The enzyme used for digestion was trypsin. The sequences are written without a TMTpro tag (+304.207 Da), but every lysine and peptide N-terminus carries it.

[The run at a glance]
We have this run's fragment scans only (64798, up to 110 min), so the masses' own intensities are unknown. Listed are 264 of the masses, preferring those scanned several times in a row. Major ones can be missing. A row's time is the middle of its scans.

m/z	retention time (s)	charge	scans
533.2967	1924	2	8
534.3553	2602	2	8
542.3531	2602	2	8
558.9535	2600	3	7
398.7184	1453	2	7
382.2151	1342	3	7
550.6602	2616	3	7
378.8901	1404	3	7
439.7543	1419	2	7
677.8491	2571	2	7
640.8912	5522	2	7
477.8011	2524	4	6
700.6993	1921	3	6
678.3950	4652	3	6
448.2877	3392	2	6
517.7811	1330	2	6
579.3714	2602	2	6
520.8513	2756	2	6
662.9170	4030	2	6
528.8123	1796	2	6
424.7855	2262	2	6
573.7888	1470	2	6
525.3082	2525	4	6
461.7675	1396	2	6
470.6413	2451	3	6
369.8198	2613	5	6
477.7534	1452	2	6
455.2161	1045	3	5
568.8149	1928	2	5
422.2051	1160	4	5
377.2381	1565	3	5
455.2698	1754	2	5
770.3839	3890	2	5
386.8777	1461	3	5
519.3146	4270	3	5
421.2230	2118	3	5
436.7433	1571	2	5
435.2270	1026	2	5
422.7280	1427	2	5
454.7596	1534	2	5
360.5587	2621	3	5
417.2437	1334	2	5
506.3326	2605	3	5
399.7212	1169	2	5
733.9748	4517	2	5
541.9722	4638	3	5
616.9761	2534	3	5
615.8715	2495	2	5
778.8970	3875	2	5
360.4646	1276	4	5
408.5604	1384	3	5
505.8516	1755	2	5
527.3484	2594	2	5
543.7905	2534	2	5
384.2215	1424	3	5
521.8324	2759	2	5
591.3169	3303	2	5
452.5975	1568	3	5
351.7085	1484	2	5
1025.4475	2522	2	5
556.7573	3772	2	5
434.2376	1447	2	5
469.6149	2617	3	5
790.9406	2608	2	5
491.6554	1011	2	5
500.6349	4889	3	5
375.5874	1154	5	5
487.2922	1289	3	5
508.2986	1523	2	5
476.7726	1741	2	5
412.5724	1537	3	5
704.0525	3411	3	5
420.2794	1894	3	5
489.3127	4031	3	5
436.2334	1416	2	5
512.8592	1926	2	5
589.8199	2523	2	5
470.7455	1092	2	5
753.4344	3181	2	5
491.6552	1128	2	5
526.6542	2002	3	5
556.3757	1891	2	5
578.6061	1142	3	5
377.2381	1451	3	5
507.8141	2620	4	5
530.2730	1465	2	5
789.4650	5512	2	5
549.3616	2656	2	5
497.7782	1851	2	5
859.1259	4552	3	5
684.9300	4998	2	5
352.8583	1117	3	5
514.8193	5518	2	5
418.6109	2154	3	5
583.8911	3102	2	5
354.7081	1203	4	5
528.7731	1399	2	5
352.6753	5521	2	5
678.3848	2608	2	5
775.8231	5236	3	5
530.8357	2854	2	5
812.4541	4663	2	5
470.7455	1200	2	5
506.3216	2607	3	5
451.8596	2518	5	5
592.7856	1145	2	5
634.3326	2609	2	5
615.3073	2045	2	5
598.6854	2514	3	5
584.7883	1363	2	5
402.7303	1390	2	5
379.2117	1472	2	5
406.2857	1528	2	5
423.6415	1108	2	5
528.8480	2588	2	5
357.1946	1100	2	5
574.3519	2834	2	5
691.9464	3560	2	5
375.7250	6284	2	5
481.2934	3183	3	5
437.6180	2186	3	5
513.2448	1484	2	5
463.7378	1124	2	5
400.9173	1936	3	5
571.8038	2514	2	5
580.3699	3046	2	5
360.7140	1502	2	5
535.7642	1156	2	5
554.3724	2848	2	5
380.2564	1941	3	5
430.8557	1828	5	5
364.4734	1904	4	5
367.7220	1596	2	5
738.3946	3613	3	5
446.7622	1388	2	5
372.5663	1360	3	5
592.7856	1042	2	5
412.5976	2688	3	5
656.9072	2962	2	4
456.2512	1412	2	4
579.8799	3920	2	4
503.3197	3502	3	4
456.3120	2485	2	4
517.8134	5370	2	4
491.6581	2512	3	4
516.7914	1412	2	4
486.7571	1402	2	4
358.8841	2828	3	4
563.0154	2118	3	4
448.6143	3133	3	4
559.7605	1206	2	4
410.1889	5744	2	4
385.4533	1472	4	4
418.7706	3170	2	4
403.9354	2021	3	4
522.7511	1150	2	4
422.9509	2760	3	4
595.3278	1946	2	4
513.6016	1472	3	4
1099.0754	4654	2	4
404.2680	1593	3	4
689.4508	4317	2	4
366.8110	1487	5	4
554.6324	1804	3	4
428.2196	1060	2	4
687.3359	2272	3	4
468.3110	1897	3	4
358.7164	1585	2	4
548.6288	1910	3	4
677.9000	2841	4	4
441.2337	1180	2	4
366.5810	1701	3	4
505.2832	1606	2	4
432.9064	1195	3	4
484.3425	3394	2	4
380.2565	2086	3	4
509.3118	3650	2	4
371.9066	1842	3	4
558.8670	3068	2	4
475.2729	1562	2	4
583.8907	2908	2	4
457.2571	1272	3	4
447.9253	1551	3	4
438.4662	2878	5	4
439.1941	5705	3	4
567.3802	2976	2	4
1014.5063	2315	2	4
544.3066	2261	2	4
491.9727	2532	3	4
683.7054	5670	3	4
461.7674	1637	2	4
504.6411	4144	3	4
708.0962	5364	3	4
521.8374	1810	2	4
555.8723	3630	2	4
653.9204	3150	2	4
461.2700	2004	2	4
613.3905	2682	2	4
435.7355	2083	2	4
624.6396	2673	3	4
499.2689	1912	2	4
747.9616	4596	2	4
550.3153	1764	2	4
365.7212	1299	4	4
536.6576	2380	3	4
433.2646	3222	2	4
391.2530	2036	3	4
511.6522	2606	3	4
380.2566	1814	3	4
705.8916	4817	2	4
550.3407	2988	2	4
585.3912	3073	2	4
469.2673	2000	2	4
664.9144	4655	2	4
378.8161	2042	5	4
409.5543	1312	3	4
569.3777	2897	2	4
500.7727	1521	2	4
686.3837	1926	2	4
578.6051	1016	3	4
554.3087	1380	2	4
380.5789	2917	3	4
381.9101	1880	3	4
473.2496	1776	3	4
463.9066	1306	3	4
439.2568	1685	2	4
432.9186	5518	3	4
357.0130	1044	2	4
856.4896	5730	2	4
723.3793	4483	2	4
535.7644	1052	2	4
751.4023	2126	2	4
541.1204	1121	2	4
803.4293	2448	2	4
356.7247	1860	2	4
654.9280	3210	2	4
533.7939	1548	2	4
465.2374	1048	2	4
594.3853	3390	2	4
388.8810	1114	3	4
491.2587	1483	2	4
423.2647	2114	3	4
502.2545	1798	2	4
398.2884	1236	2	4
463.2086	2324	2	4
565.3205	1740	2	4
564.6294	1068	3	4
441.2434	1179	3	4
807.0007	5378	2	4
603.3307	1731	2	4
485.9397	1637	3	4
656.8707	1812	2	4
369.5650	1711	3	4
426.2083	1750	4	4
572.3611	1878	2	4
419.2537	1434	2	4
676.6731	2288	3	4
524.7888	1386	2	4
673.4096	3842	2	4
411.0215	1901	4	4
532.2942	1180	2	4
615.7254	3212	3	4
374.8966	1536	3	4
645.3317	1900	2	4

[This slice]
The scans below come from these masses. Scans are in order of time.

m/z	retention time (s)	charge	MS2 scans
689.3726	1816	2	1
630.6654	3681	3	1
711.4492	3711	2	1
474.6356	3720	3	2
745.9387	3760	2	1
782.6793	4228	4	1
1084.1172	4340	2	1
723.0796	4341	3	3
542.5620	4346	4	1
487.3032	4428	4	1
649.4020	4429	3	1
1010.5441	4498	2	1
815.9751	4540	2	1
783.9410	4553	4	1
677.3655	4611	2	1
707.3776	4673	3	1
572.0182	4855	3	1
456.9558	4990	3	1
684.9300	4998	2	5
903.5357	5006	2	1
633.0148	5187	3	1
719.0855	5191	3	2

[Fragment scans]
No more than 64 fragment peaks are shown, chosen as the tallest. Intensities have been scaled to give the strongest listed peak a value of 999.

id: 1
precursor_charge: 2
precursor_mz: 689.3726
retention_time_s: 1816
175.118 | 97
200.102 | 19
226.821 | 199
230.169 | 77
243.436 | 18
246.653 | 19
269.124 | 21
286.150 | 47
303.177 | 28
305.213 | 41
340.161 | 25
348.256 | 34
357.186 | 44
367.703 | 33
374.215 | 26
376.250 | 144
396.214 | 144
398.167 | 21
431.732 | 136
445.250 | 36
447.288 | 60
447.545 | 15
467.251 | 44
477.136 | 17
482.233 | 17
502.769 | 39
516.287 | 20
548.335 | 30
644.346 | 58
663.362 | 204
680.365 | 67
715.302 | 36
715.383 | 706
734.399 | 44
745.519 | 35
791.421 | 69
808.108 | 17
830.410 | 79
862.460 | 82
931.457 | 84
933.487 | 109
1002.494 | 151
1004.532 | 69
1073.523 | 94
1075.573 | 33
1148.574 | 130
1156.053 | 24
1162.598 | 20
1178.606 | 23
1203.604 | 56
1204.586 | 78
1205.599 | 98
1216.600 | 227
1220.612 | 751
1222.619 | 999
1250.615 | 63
Likeliest peptide: AATDAGAAAAQR - firm, 99%
Marked peaks: 175.118 is y1+, 200.102 is int. AGA, 286.150 is y2-NH3+, 303.177 is y2+, 305.213 is intact tag, 348.256 is a1+, 357.186 is y3-NH3+, 374.215 is y3+, 376.250 is b1+, 445.250 is y4+, 447.288 is b2+, 516.287 is y5+, 548.335 is b3+, 644.346 is y7+, 663.362 is b4+, 680.365 is precursor-H2O++, 715.383 is y8+, 734.399 is b5+, 791.421 is b6+, 830.410 is y9+, 862.460 is b7+, 931.457 is y10+, 933.487 is b8+, 1002.494 is y11+, 1004.532 is b9+, 1075.573 is b10+

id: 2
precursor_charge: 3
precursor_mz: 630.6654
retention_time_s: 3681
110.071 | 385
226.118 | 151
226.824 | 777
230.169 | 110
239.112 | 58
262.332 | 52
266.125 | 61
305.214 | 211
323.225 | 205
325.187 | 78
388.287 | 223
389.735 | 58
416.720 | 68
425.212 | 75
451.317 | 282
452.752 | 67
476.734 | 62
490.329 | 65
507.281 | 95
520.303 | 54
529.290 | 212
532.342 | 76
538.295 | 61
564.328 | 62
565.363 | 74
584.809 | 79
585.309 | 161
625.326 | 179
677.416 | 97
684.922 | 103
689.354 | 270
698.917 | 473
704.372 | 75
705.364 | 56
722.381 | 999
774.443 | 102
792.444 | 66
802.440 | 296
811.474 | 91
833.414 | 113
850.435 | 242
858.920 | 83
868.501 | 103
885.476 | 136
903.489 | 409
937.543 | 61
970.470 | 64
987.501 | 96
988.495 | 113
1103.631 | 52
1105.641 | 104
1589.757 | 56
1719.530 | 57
Likeliest peptide: Q[Ammonia-loss]SWLTHQPSLYSR - tentative, 40% or other - tentative, 60%
Marked peaks: 110.071 is imm(H), 226.118 is int. QP, 239.112 is int. TH, 266.125 is int. HQ, 305.214 is intact tag, 416.720 is y7-H2O++, 425.212 is y3+, 538.295 is y4+, 584.809 is b7++, 625.326 is y5+, 689.354 is b3+, 704.372 is y6-H2O+, 705.364 is y6-NH3+, 722.381 is y6+, 774.443 is a4+, 802.440 is b4+, 833.414 is y7-NH3+, 850.435 is y7+, 885.476 is b5-H2O+, 903.489 is b5+, 970.470 is y8-NH3+, 987.501 is y8+

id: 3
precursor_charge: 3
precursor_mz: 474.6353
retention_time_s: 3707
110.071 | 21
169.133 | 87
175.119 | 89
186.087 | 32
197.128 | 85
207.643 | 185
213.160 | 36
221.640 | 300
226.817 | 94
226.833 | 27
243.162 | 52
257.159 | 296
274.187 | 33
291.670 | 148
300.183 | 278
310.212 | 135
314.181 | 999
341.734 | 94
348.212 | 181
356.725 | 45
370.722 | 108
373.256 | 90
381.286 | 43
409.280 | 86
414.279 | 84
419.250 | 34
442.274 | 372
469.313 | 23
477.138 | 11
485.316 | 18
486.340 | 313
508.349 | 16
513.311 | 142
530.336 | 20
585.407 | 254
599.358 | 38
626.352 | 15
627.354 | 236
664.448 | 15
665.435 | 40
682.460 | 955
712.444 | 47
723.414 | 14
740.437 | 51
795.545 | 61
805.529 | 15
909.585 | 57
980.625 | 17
Likeliest peptide: HANLPVLVVR - firm, 99%
Marked peaks: 110.071 is imm(H), 169.133 is int. PV-CO, 175.119 is y1+, 186.087 is int. AN, 197.128 is int. PV, 213.160 is int. VL, 221.640 is b1++, 257.159 is b2++, 274.187 is y2+, 310.212 is int. LPV, 314.181 is b3++, 341.734 is y6++, 370.722 is b4++, 373.256 is y3+, 409.280 is int. PVLV, 414.279 is a1+, 419.250 is b5++, 442.274 is b1+, 469.313 is y4-NH3+, 485.316 is a2+, 486.340 is y4+, 508.349 is int. PVLVV, 513.311 is b2+, 585.407 is y5+, 599.358 is a3+, 627.354 is b3+, 665.435 is y6-NH3+, 682.460 is y6+, 712.444 is a4+, 723.414 is b4-NH3+, 740.437 is b4+, 795.545 is y7+, 909.585 is y8+, 980.625 is y9+

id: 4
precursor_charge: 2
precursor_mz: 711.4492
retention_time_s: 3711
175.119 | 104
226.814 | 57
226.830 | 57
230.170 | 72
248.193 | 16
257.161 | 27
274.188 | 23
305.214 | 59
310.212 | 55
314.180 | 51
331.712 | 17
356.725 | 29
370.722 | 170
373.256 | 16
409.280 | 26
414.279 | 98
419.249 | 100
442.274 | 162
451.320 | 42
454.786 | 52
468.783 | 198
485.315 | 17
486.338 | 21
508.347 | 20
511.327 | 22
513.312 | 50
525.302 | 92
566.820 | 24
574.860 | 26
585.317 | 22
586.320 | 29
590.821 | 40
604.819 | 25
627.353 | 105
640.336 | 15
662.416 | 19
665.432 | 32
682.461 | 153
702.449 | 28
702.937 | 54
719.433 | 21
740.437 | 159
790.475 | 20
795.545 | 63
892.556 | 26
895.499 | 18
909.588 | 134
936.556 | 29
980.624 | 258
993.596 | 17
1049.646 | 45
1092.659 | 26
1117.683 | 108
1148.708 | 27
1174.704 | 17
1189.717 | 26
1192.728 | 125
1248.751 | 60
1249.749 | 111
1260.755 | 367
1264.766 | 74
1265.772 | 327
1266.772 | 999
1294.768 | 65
The same neutral mass as scan 3, in a different charge state and at about the same time. Shared peaks include scan 3's y1+, y2+, y3+, y4+, y6+, y7+, y8+ and y9+.
Likeliest peptide: HANLPVLVVR - firm, 99%
Marked peaks: 175.119 is y1+, 257.161 is y2-NH3+, 274.188 is y2+, 305.214 is intact tag, 310.212 is int. LPV, 373.256 is y3+, 409.280 is int. PVLV, 414.279 is a1+, 419.249 is b5++, 442.274 is b1+, 468.783 is b6++, 485.315 is a2+, 486.338 is y4+, 508.347 is int. PVLVV, 513.312 is b2+, 574.860 is b8++, 627.353 is b3+, 665.432 is y6-NH3+, 682.461 is y6+, 702.449 is precursor-H2O++, 702.937 is precursor-NH3++, 740.437 is b4+, 795.545 is y7+, 892.556 is y8-NH3+, 909.588 is y8+, 936.556 is b6+, 980.624 is y9+, 1049.646 is b7+, 1148.708 is b8+

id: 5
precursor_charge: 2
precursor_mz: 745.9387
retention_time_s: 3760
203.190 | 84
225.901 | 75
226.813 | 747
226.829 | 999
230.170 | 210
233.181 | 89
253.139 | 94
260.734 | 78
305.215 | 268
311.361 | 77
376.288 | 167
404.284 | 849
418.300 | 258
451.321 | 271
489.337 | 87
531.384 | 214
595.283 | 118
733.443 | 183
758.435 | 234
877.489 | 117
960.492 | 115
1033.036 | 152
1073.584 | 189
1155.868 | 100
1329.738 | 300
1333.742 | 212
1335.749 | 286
Likeliest peptide: LLSDGSYK - firm, 99%
Marked peaks: 305.215 is intact tag, 418.300 is b1+, 451.321 is y1+, 531.384 is b2+, 733.443 is b4+, 758.435 is y4+, 877.489 is b6+, 960.492 is y6+, 1073.584 is y7+

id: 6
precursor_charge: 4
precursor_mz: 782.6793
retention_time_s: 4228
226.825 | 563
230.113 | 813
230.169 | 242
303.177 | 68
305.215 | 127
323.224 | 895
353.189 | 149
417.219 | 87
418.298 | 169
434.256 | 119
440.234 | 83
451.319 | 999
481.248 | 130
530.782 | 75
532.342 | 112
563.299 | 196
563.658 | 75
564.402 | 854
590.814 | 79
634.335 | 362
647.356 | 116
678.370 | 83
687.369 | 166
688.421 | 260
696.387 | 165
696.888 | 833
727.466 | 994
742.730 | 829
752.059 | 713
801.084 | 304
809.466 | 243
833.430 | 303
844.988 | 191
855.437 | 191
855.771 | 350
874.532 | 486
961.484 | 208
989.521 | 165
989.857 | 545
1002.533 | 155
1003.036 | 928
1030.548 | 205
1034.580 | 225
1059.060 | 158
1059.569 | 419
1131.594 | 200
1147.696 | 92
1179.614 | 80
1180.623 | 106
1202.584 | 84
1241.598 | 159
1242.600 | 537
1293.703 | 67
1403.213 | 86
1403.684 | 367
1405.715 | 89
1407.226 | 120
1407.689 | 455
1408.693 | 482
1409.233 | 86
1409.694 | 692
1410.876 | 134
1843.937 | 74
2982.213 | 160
Likeliest peptide: unassigned

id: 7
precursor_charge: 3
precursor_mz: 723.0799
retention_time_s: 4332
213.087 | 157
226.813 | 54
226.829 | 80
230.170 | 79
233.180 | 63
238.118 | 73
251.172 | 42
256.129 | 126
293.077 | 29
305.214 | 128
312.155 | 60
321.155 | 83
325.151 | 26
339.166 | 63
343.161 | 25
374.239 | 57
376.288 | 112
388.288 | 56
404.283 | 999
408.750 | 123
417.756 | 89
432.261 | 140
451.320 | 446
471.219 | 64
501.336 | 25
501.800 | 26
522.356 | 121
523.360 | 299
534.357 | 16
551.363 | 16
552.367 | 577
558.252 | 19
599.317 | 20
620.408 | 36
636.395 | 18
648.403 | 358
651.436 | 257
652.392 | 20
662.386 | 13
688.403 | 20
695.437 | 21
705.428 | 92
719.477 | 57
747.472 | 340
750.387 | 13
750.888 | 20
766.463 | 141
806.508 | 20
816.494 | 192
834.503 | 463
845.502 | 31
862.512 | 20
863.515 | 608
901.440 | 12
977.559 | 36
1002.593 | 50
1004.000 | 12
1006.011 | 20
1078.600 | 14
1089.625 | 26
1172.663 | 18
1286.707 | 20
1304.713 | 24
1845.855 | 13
Likeliest peptide: VPFVSPASTNPDVTK - firm, 99%
Marked peaks: 213.087 is int. PD, 238.118 is int. SPA-H2O, 256.129 is int. SPA, 305.214 is intact tag, 312.155 is int. PDV, 343.161 is int. SPAS, 376.288 is a1+, 404.283 is b1+, 432.261 is y5++, 451.320 is y1+, 471.219 is int. PASTN, 501.336 is b2+, 534.357 is y2-H2O+, 552.367 is y2+, 599.317 is int. PFVSPA, 620.408 is a3+, 648.403 is b3+, 651.436 is y3+, 719.477 is a4+, 747.472 is b4+, 766.463 is y4+, 806.508 is a5+, 816.494 is b5-H2O+, 834.503 is b5+, 845.502 is y5-H2O+, 863.515 is y5+, 977.559 is y6+, 1002.593 is b7+, 1078.600 is y7+, 1089.625 is b8+, 1172.663 is b9-H2O+, 1286.707 is b10-H2O+, 1304.713 is b10+

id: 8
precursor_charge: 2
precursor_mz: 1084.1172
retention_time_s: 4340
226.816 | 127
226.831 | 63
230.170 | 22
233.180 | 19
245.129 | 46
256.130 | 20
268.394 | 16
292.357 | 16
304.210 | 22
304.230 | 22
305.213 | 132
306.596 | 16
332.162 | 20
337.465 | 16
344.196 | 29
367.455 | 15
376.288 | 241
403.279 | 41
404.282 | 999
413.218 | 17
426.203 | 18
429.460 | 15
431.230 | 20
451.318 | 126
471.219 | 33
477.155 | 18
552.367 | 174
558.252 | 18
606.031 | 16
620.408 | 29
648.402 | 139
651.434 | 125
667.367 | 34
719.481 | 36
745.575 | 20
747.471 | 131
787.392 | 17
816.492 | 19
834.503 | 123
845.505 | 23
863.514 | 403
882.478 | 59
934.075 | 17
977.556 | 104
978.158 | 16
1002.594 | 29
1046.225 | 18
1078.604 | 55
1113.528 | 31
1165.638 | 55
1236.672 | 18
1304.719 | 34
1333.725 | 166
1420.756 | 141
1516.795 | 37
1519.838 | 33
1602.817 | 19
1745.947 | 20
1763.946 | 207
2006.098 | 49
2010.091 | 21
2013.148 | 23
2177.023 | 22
Same neutral mass as scan 7, in a different charge state and at about the same time. Shared peaks include scan 7's b7+, b10+, y1+, y2+, y3+, y5+, y6+ and y7+.
Likeliest peptide: VPFVSPASTNPDVTK - firm, 99%
Marked peaks: 245.129 is int. PF, 256.130 is int. SPA, 305.213 is intact tag, 344.196 is int. PFV, 376.288 is a1+, 404.282 is b1+, 431.230 is int. PFVS, 451.318 is y1+, 471.219 is int. PASTN, 552.367 is y2+, 620.408 is a3+, 648.402 is b3+, 651.434 is y3+, 667.367 is y10++, 719.481 is a4+, 747.471 is b4+, 816.492 is b5-H2O+, 834.503 is b5+, 845.505 is y5-H2O+, 863.514 is y5+, 882.478 is y14++, 977.556 is y6+, 1002.594 is b7+, 1078.604 is y7+, 1165.638 is y8+, 1236.672 is y9+, 1304.719 is b10+, 1333.725 is y10+, 1420.756 is y11+, 1516.795 is b12+, 1519.838 is y12+, 1745.947 is y14-H2O+, 1763.946 is y14+

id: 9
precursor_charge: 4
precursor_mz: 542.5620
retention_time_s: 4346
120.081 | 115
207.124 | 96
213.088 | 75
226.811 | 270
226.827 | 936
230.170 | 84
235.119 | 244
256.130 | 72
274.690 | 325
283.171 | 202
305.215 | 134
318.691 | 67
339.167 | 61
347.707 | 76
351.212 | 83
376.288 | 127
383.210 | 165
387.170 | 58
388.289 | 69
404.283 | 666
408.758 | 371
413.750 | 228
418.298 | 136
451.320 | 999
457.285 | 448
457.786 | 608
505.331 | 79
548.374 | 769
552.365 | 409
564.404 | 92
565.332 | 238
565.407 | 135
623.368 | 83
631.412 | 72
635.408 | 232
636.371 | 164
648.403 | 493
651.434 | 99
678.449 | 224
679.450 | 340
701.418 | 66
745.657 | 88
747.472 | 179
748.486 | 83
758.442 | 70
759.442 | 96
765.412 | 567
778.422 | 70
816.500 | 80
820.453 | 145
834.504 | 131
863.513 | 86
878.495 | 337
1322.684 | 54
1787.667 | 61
The same neutral mass as scan 8, at another charge and at about the same time. Recurring here: that scan's b1+, b3+, b4+, b5+, y1+, y2+, y3+ and y5+.
Likeliest peptide: VPFVSPASTNPDVTK - firm, 99%
Marked peaks: 120.081 is imm(F), 256.130 is int. SPA, 305.215 is intact tag, 376.288 is a1+, 404.283 is b1+, 451.320 is y1+, 552.365 is y2+, 648.403 is b3+, 651.434 is y3+, 747.472 is b4+, 816.500 is b5-H2O+, 834.504 is b5+, 863.513 is y5+
Probable co-eluting peptide: LM[Oxidation]AELLSPK (3+, m/z 542.66): 548.374 is y2+, 565.332 is b2+, 635.408 is y3+, 636.371 is b3+, 748.486 is y4+, 765.412 is b4+, 878.495 is b5+

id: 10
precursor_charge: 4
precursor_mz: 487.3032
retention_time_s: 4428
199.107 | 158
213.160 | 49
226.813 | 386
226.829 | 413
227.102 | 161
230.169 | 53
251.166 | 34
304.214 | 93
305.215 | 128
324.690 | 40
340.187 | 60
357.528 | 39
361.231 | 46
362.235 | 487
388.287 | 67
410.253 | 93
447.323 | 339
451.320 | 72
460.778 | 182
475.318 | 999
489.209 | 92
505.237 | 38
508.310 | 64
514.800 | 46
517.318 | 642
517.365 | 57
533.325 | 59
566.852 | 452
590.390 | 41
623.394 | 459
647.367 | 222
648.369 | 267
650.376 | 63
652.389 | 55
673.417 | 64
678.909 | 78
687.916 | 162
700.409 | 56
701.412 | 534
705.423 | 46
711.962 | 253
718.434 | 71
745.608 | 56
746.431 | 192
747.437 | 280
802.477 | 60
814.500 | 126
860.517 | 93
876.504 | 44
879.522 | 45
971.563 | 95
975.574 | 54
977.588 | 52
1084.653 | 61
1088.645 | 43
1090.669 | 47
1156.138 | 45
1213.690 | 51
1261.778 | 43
Likeliest peptide: GIPELVLTPDRK - firm, 99%
Marked peaks: 199.107 is int. TP, 213.160 is int. LV, 227.102 is int. PE, 304.214 is y2++, 305.215 is intact tag, 340.187 is int. IPE, 362.235 is b1+, 410.253 is y4++, 447.323 is a2+, 451.320 is y1+, 460.778 is y5++, 475.318 is b2+, 508.310 is y6-H2O++, 517.318 is y6++, 566.852 is y7++, 590.390 is y2-NH3+, 623.394 is y8++, 673.417 is a4+, 678.909 is y9-H2O++, 687.916 is y9++, 701.412 is b4+, 705.423 is y3-NH3+, 802.477 is y4-NH3+, 814.500 is b5+

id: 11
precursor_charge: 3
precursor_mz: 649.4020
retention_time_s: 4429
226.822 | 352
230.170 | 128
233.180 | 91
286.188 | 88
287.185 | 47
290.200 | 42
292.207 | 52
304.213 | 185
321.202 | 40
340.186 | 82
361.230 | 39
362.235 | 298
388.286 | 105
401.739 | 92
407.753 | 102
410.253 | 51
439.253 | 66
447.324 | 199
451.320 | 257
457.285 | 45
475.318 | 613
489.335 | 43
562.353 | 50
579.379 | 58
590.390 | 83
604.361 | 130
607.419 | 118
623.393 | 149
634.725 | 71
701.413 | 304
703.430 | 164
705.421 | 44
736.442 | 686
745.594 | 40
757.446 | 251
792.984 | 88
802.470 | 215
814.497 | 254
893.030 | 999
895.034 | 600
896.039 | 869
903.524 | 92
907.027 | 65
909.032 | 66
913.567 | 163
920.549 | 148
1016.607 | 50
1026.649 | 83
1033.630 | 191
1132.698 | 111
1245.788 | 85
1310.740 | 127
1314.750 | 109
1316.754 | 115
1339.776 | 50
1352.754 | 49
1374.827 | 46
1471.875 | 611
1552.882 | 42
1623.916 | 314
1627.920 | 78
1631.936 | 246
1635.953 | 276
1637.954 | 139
The same neutral mass as scan 10, in a different charge state and at about the same time. The peaks in common include scan 10's b1+, b2+, b4+, b5+, y1+, y2++, y4++ and y8++.
Likeliest peptide: GIPELVLTPDRK - firm, 99%
Marked peaks: 304.213 is y2++, 340.186 is int. IPE, 362.235 is b1+, 401.739 is y4-NH3++, 410.253 is y4++, 439.253 is int. PELV, 447.324 is a2+, 451.320 is y1+, 475.318 is b2+, 590.390 is y2-NH3+, 607.419 is y2+, 623.393 is y8++, 701.413 is b4+, 705.421 is y3-NH3+, 736.442 is y10++, 792.984 is y11++, 802.470 is y4-NH3+, 814.497 is b5+, 903.524 is y5-NH3+, 913.567 is b6+, 920.549 is y5+, 1016.607 is y6-NH3+, 1026.649 is b7+, 1033.630 is y6+, 1132.698 is y7+, 1245.788 is y8+, 1339.776 is b10+, 1374.827 is y9+, 1471.875 is y10+

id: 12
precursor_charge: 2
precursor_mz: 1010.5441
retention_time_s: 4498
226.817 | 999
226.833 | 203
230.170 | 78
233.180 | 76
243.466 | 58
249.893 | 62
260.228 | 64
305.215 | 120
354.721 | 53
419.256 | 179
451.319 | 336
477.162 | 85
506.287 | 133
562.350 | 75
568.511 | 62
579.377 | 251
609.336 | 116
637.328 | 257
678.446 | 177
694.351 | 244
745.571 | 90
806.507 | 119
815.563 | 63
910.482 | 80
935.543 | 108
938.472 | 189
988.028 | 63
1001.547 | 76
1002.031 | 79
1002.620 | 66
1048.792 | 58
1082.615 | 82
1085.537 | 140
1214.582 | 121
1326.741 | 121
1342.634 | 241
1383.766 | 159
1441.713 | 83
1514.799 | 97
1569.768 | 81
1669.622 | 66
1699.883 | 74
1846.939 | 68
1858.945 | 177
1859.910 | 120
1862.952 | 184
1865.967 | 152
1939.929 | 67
Likeliest peptide: NSMGPFFEQVQK - firm, 99%
Marked peaks: 305.215 is intact tag, 419.256 is b1+, 451.319 is y1+, 506.287 is b2+, 562.350 is y2-NH3+, 579.377 is y2+, 609.336 is a3+, 637.328 is b3+, 678.446 is y3+, 694.351 is b4+, 806.507 is y4+, 910.482 is a6+, 935.543 is y5+, 938.472 is b6+, 1001.547 is precursor-H2O++, 1002.031 is precursor-NH3++, 1082.615 is y6+, 1085.537 is b7+, 1214.582 is b8+, 1326.741 is y8+, 1342.634 is b9+, 1383.766 is y9+, 1441.713 is b10+, 1514.799 is y10+, 1569.768 is b11+

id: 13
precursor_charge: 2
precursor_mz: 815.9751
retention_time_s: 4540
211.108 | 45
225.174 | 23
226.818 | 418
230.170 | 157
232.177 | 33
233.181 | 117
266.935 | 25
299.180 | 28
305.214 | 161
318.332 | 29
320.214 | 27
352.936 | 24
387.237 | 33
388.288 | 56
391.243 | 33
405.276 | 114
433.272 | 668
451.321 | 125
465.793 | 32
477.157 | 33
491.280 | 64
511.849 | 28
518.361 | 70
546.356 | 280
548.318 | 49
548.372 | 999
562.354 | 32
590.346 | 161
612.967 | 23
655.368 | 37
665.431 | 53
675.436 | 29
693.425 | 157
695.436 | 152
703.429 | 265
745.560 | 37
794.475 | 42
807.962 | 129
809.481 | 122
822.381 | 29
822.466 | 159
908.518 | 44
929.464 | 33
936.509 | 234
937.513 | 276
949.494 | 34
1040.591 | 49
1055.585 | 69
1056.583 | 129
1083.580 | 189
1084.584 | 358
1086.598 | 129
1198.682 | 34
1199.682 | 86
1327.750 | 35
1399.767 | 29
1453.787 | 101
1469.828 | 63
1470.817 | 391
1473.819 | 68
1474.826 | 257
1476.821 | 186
Likeliest peptide: QIFENFPK - firm, 99%
Marked peaks: 305.214 is intact tag, 405.276 is a1+, 433.272 is b1+, 451.321 is y1+, 518.361 is a2+, 546.356 is b2+, 548.372 is y2+, 665.431 is a3+, 693.425 is b3+, 695.436 is y3+, 794.475 is a4+, 809.481 is y4+, 822.466 is b4+, 908.518 is a5+, 936.509 is b5+, 937.513 is b5+ 13C, 1055.585 is a6+, 1083.580 is b6+, 1198.682 is y7+

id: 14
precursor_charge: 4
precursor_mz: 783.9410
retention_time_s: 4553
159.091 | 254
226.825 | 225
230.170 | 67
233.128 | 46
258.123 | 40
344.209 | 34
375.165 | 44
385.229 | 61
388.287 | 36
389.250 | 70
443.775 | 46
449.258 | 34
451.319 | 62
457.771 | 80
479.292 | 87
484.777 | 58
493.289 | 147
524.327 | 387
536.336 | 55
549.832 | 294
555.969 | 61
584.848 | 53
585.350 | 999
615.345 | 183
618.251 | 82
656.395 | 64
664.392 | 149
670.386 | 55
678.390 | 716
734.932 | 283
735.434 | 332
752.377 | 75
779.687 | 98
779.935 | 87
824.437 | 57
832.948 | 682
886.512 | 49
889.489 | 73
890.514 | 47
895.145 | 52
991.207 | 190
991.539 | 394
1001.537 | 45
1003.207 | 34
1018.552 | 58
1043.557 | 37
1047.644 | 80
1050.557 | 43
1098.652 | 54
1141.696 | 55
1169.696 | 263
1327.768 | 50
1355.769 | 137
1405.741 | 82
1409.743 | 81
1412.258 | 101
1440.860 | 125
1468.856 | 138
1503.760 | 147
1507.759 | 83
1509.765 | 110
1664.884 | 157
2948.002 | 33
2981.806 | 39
Likeliest peptide: RPEVQALAWIPYNQDKPETLR - firm, 99%
Marked peaks: 159.091 is imm(W), 258.123 is int. AW, 344.209 is b3++, 375.165 is int. PYN, 385.229 is b4-NH3++, 389.250 is y3+, 449.258 is b5-NH3++, 457.771 is b5++, 484.777 is b6-NH3++, 493.289 is b6++, 524.327 is y6++, 549.832 is b7++, 585.350 is b8++, 615.345 is y5+, 618.251 is int. PYNQD, 670.386 is b3-NH3+, 678.390 is b9++, 734.932 is b10++, 735.434 is b10++ 13C, 779.687 is precursor-NH3++++, 779.935 is precursor-NH3++++ 13C, 824.437 is y11-NH3++, 832.948 is y11++, 889.489 is y12++, 1043.557 is b15++, 1047.644 is y6+, 1050.557 is int. PYNQDK, 1098.652 is b7+, 1141.696 is a8+, 1169.696 is b8+, 1355.769 is b9+, 1440.860 is a10+, 1468.856 is b10+, 1664.884 is y11+

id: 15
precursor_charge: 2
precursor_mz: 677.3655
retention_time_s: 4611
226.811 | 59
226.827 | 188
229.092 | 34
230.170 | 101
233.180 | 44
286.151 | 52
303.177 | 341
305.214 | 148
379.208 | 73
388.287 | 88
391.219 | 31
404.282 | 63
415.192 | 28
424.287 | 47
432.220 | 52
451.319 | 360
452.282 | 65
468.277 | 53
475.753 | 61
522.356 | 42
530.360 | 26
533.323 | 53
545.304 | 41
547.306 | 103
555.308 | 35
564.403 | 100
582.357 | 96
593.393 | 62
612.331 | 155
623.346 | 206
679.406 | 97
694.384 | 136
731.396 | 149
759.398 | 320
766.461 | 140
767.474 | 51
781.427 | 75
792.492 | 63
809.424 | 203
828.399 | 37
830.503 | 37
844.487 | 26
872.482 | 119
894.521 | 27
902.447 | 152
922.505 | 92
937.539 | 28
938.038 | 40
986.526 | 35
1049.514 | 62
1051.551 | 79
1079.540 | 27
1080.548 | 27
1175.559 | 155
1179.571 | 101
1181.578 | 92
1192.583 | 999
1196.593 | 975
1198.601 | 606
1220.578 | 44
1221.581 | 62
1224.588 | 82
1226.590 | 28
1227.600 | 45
Likeliest peptide: FGNWLEGAR - firm, 99%
Marked peaks: 286.151 is y3-NH3+, 303.177 is y3+, 305.214 is intact tag, 415.192 is y4-NH3+, 424.287 is a1+, 432.220 is y4+, 452.282 is b1+, 545.304 is y5+, 623.346 is b3+, 781.427 is a4+, 809.424 is b4+, 828.399 is y7-NH3+, 902.447 is y8+, 922.505 is b5+, 1051.551 is b6+

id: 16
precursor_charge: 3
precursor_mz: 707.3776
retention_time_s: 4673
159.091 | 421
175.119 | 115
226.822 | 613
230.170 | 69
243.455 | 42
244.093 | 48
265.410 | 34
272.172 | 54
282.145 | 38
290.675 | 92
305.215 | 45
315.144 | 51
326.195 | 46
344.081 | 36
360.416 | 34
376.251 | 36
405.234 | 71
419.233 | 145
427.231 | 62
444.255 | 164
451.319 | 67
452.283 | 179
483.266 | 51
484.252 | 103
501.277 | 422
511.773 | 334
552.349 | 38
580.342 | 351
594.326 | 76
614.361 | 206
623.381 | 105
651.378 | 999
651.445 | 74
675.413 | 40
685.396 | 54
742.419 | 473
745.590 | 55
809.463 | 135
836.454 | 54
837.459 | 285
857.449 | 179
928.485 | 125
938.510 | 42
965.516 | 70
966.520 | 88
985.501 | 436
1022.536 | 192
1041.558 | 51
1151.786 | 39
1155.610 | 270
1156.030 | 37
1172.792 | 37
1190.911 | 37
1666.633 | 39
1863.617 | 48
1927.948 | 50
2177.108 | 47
Likeliest peptide: FQAWQGLGADGAIGPATR - firm, 99%
Marked peaks: 159.091 is imm(W), 175.119 is y1+, 244.093 is int. GAD, 305.215 is intact tag, 315.144 is int. WQ, 427.231 is y4-NH3+, 444.255 is y4+, 452.283 is b1+, 483.266 is y5-H2O+, 484.252 is y5-NH3+, 501.277 is y5+, 552.349 is a2+, 580.342 is b2+, 614.361 is y6+, 623.381 is a3+, 651.378 is b3+, 685.396 is y7+, 742.419 is y8+, 809.463 is a4+, 837.459 is b4+, 857.449 is y9+, 928.485 is y10+, 965.516 is b5+, 985.501 is y11+, 1022.536 is b6+, 1155.610 is y13+

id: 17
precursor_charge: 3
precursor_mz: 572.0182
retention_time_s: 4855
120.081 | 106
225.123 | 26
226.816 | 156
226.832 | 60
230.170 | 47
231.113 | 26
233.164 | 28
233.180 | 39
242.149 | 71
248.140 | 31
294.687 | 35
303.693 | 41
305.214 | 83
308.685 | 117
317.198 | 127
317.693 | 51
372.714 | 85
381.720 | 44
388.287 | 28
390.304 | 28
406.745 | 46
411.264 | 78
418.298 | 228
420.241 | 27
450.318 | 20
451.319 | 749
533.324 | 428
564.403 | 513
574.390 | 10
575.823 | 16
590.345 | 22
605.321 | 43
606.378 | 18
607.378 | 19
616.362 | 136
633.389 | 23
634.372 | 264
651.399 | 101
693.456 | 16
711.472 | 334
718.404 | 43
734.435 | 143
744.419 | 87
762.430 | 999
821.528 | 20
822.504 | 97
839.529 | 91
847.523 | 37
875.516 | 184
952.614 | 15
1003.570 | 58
Likeliest peptide: LDTQIQFLK - firm, 99%
Marked peaks: 120.081 is imm(F), 242.149 is int. QI, 305.214 is intact tag, 390.304 is a1+, 418.298 is b1+, 451.319 is y1+, 533.324 is b2+, 564.403 is y2+, 606.378 is a3+, 616.362 is b3-H2O+, 634.372 is b3+, 693.456 is y3-H2O+, 711.472 is y3+, 734.435 is a4+, 744.419 is b4-H2O+, 762.430 is b4+, 822.504 is y4-NH3+, 839.529 is y4+, 847.523 is a5+, 875.516 is b5+, 952.614 is y5+, 1003.570 is b6+

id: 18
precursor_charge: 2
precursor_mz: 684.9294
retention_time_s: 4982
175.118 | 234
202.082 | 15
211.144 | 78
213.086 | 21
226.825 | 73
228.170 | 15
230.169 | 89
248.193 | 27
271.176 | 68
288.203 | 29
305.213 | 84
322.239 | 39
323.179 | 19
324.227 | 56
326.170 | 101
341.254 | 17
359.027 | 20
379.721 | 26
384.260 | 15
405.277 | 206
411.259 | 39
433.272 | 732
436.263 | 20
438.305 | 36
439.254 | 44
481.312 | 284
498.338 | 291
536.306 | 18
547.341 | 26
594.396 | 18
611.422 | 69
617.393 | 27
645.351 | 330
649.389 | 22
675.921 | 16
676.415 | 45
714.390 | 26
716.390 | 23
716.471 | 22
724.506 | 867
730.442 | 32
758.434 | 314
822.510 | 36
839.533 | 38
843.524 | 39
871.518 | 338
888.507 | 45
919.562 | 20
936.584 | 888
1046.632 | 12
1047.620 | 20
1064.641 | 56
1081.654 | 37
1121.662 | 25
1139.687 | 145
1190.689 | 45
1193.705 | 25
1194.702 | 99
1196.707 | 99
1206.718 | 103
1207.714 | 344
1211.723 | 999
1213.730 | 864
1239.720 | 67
Likeliest peptide: QPDLIPLLR - firm, 99%
Marked peaks: 175.118 is y1+, 211.144 is int. IP, 213.086 is int. PD, 271.176 is y2-NH3+, 288.203 is y2+, 305.213 is intact tag, 324.227 is int. LIP, 326.170 is int. PDL, 384.260 is y3-NH3+, 405.277 is a1+, 433.272 is b1+, 439.254 is int. PDLI, 481.312 is y4-NH3+, 498.338 is y4+, 536.306 is int. PDLIP, 594.396 is y5-NH3+, 611.422 is y5+, 645.351 is b3+, 649.389 is int. PDLIPL, 675.921 is precursor-H2O++, 676.415 is precursor-NH3++, 724.506 is y6+, 730.442 is a4+, 758.434 is b4+, 822.510 is y7-NH3+, 839.533 is y7+, 843.524 is a5+, 871.518 is b5+, 919.562 is y8-NH3+, 936.584 is y8+, 1081.654 is b7+

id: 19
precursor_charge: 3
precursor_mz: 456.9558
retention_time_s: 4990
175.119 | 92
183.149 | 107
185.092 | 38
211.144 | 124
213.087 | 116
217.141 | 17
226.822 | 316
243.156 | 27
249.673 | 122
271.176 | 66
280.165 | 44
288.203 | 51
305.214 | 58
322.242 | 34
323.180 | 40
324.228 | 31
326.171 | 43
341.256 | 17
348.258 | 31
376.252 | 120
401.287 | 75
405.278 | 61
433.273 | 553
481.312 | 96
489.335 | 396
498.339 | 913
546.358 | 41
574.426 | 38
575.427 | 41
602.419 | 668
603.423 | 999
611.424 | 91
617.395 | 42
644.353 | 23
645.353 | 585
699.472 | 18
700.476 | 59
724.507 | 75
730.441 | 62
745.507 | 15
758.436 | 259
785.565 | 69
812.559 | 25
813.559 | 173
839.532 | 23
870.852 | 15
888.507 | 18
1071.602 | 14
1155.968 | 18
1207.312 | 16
Same neutral mass as scan 18, at another charge and at about the same time. The peaks in common include that scan's b3+, b4+, y1+, y2+, y4+, y5+, y6+ and y7+.
Likeliest peptide: QPDLIPLLR - firm, 99%
Marked peaks: 175.119 is y1+, 183.149 is int. IP-CO, 185.092 is int. PD-CO, 211.144 is int. IP, 213.087 is int. PD, 249.673 is y4++, 271.176 is y2-NH3+, 288.203 is y2+, 305.214 is intact tag, 324.228 is int. LIP, 326.171 is int. PDL, 401.287 is y3+, 405.278 is a1+, 433.273 is b1+, 481.312 is y4-NH3+, 498.339 is y4+, 611.424 is y5+, 645.353 is b3+, 724.507 is y6+, 730.441 is a4+, 758.436 is b4+, 839.532 is y7+

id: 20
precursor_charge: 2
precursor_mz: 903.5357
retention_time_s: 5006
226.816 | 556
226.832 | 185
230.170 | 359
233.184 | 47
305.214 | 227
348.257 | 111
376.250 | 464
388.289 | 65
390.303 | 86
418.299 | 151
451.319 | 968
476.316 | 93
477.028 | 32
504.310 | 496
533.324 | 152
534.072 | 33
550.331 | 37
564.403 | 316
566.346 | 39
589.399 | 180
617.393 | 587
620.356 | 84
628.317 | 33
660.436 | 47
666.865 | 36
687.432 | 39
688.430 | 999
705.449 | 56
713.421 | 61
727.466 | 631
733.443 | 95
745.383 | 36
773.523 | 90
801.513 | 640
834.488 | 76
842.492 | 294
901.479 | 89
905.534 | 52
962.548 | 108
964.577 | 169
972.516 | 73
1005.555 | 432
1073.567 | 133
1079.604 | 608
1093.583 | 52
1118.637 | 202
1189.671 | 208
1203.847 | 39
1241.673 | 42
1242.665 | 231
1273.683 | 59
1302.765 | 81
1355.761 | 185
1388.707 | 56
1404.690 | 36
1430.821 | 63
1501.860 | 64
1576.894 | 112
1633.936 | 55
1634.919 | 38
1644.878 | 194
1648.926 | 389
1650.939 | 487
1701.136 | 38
Likeliest peptide: AQLAIYDYIK - firm, 99%
Marked peaks: 305.214 is intact tag, 348.257 is a1+, 376.250 is b1+, 451.319 is y1+, 476.316 is a2+, 504.310 is b2+, 564.403 is y2+, 589.399 is a3+, 617.393 is b3+, 660.436 is a4+, 688.430 is b4+, 727.466 is y3+, 773.523 is a5+, 801.513 is b5+, 842.492 is y4+, 964.577 is b6+, 1005.555 is y5+, 1079.604 is b7+, 1118.637 is y6+, 1189.671 is y7+, 1242.665 is b8+, 1302.765 is y8+, 1355.761 is b9+, 1430.821 is y9+
Probable co-eluting peptide: IDSITAGMFDK (2+, m/z 903.50): 533.324 is b2+, 566.346 is y2+, 620.356 is b3+, 733.443 is b4+, 834.488 is b5+, 901.479 is y5+, 962.548 is b7+, 972.516 is y6+, 1073.567 is y7+, 1093.583 is b8+, 1273.683 is y9+, 1388.707 is y10+

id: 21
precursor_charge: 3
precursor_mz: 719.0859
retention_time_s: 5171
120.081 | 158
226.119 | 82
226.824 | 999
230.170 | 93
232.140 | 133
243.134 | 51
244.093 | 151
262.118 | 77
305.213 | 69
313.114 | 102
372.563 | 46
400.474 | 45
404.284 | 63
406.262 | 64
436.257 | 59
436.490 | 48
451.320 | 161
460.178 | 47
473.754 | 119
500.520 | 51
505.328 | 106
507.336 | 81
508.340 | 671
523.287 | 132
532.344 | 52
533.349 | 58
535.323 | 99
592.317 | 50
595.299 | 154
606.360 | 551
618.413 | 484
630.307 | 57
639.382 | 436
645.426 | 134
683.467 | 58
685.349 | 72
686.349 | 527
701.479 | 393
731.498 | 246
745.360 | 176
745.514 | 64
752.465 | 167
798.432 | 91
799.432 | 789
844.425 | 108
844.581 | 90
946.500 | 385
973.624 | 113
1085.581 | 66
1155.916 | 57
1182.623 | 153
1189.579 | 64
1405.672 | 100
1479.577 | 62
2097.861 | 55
Likeliest peptide: TVLILEPGALVNNVAN[Deamidated]GR - fair, 75% or TVLILEPGALVNN[Deamidated]VANGR - speculative, 10% or TVLILEPGALVN[Deamidated]NVANGR - speculative, 10%
Marked peaks for the leading candidate: 232.140 is y2+, 305.213 is intact tag, 406.262 is b1+, 505.328 is b2+, 618.413 is b3+, 731.498 is b4+, 745.360 is y7+, 844.425 is y8+, 844.581 is b5+, 973.624 is b6+, 1182.623 is y12+

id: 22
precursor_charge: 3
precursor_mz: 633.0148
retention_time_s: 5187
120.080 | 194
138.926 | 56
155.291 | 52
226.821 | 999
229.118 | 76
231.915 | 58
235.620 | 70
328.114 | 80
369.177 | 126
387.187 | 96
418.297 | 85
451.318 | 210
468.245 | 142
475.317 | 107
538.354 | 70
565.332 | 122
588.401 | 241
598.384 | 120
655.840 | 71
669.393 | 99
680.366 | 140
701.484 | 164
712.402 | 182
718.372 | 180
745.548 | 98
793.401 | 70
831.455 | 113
Likeliest peptide: none found

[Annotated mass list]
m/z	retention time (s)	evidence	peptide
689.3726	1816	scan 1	AATDAGAAAAQR
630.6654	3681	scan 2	Q[Ammonia-loss]SWLTHQPSLYSR (only a guess)
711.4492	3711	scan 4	HANLPVLVVR
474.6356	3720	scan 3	HANLPVLVVR
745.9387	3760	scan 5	LLSDGSYK
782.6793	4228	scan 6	unassigned
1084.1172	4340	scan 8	VPFVSPASTNPDVTK
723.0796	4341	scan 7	VPFVSPASTNPDVTK
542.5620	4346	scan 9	VPFVSPASTNPDVTK
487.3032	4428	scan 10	GIPELVLTPDRK
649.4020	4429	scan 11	GIPELVLTPDRK
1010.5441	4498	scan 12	NSMGPFFEQVQK
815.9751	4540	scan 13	QIFENFPK
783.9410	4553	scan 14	RPEVQALAWIPYNQDKPETLR
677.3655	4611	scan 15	FGNWLEGAR
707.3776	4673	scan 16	FQAWQGLGADGAIGPATR
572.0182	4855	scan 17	LDTQIQFLK
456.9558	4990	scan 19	QPDLIPLLR
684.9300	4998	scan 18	QPDLIPLLR
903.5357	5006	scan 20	AQLAIYDYIK
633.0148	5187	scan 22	unassigned
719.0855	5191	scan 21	TVLILEPGALVNNVAN[Deamidated]GR (site uncertain)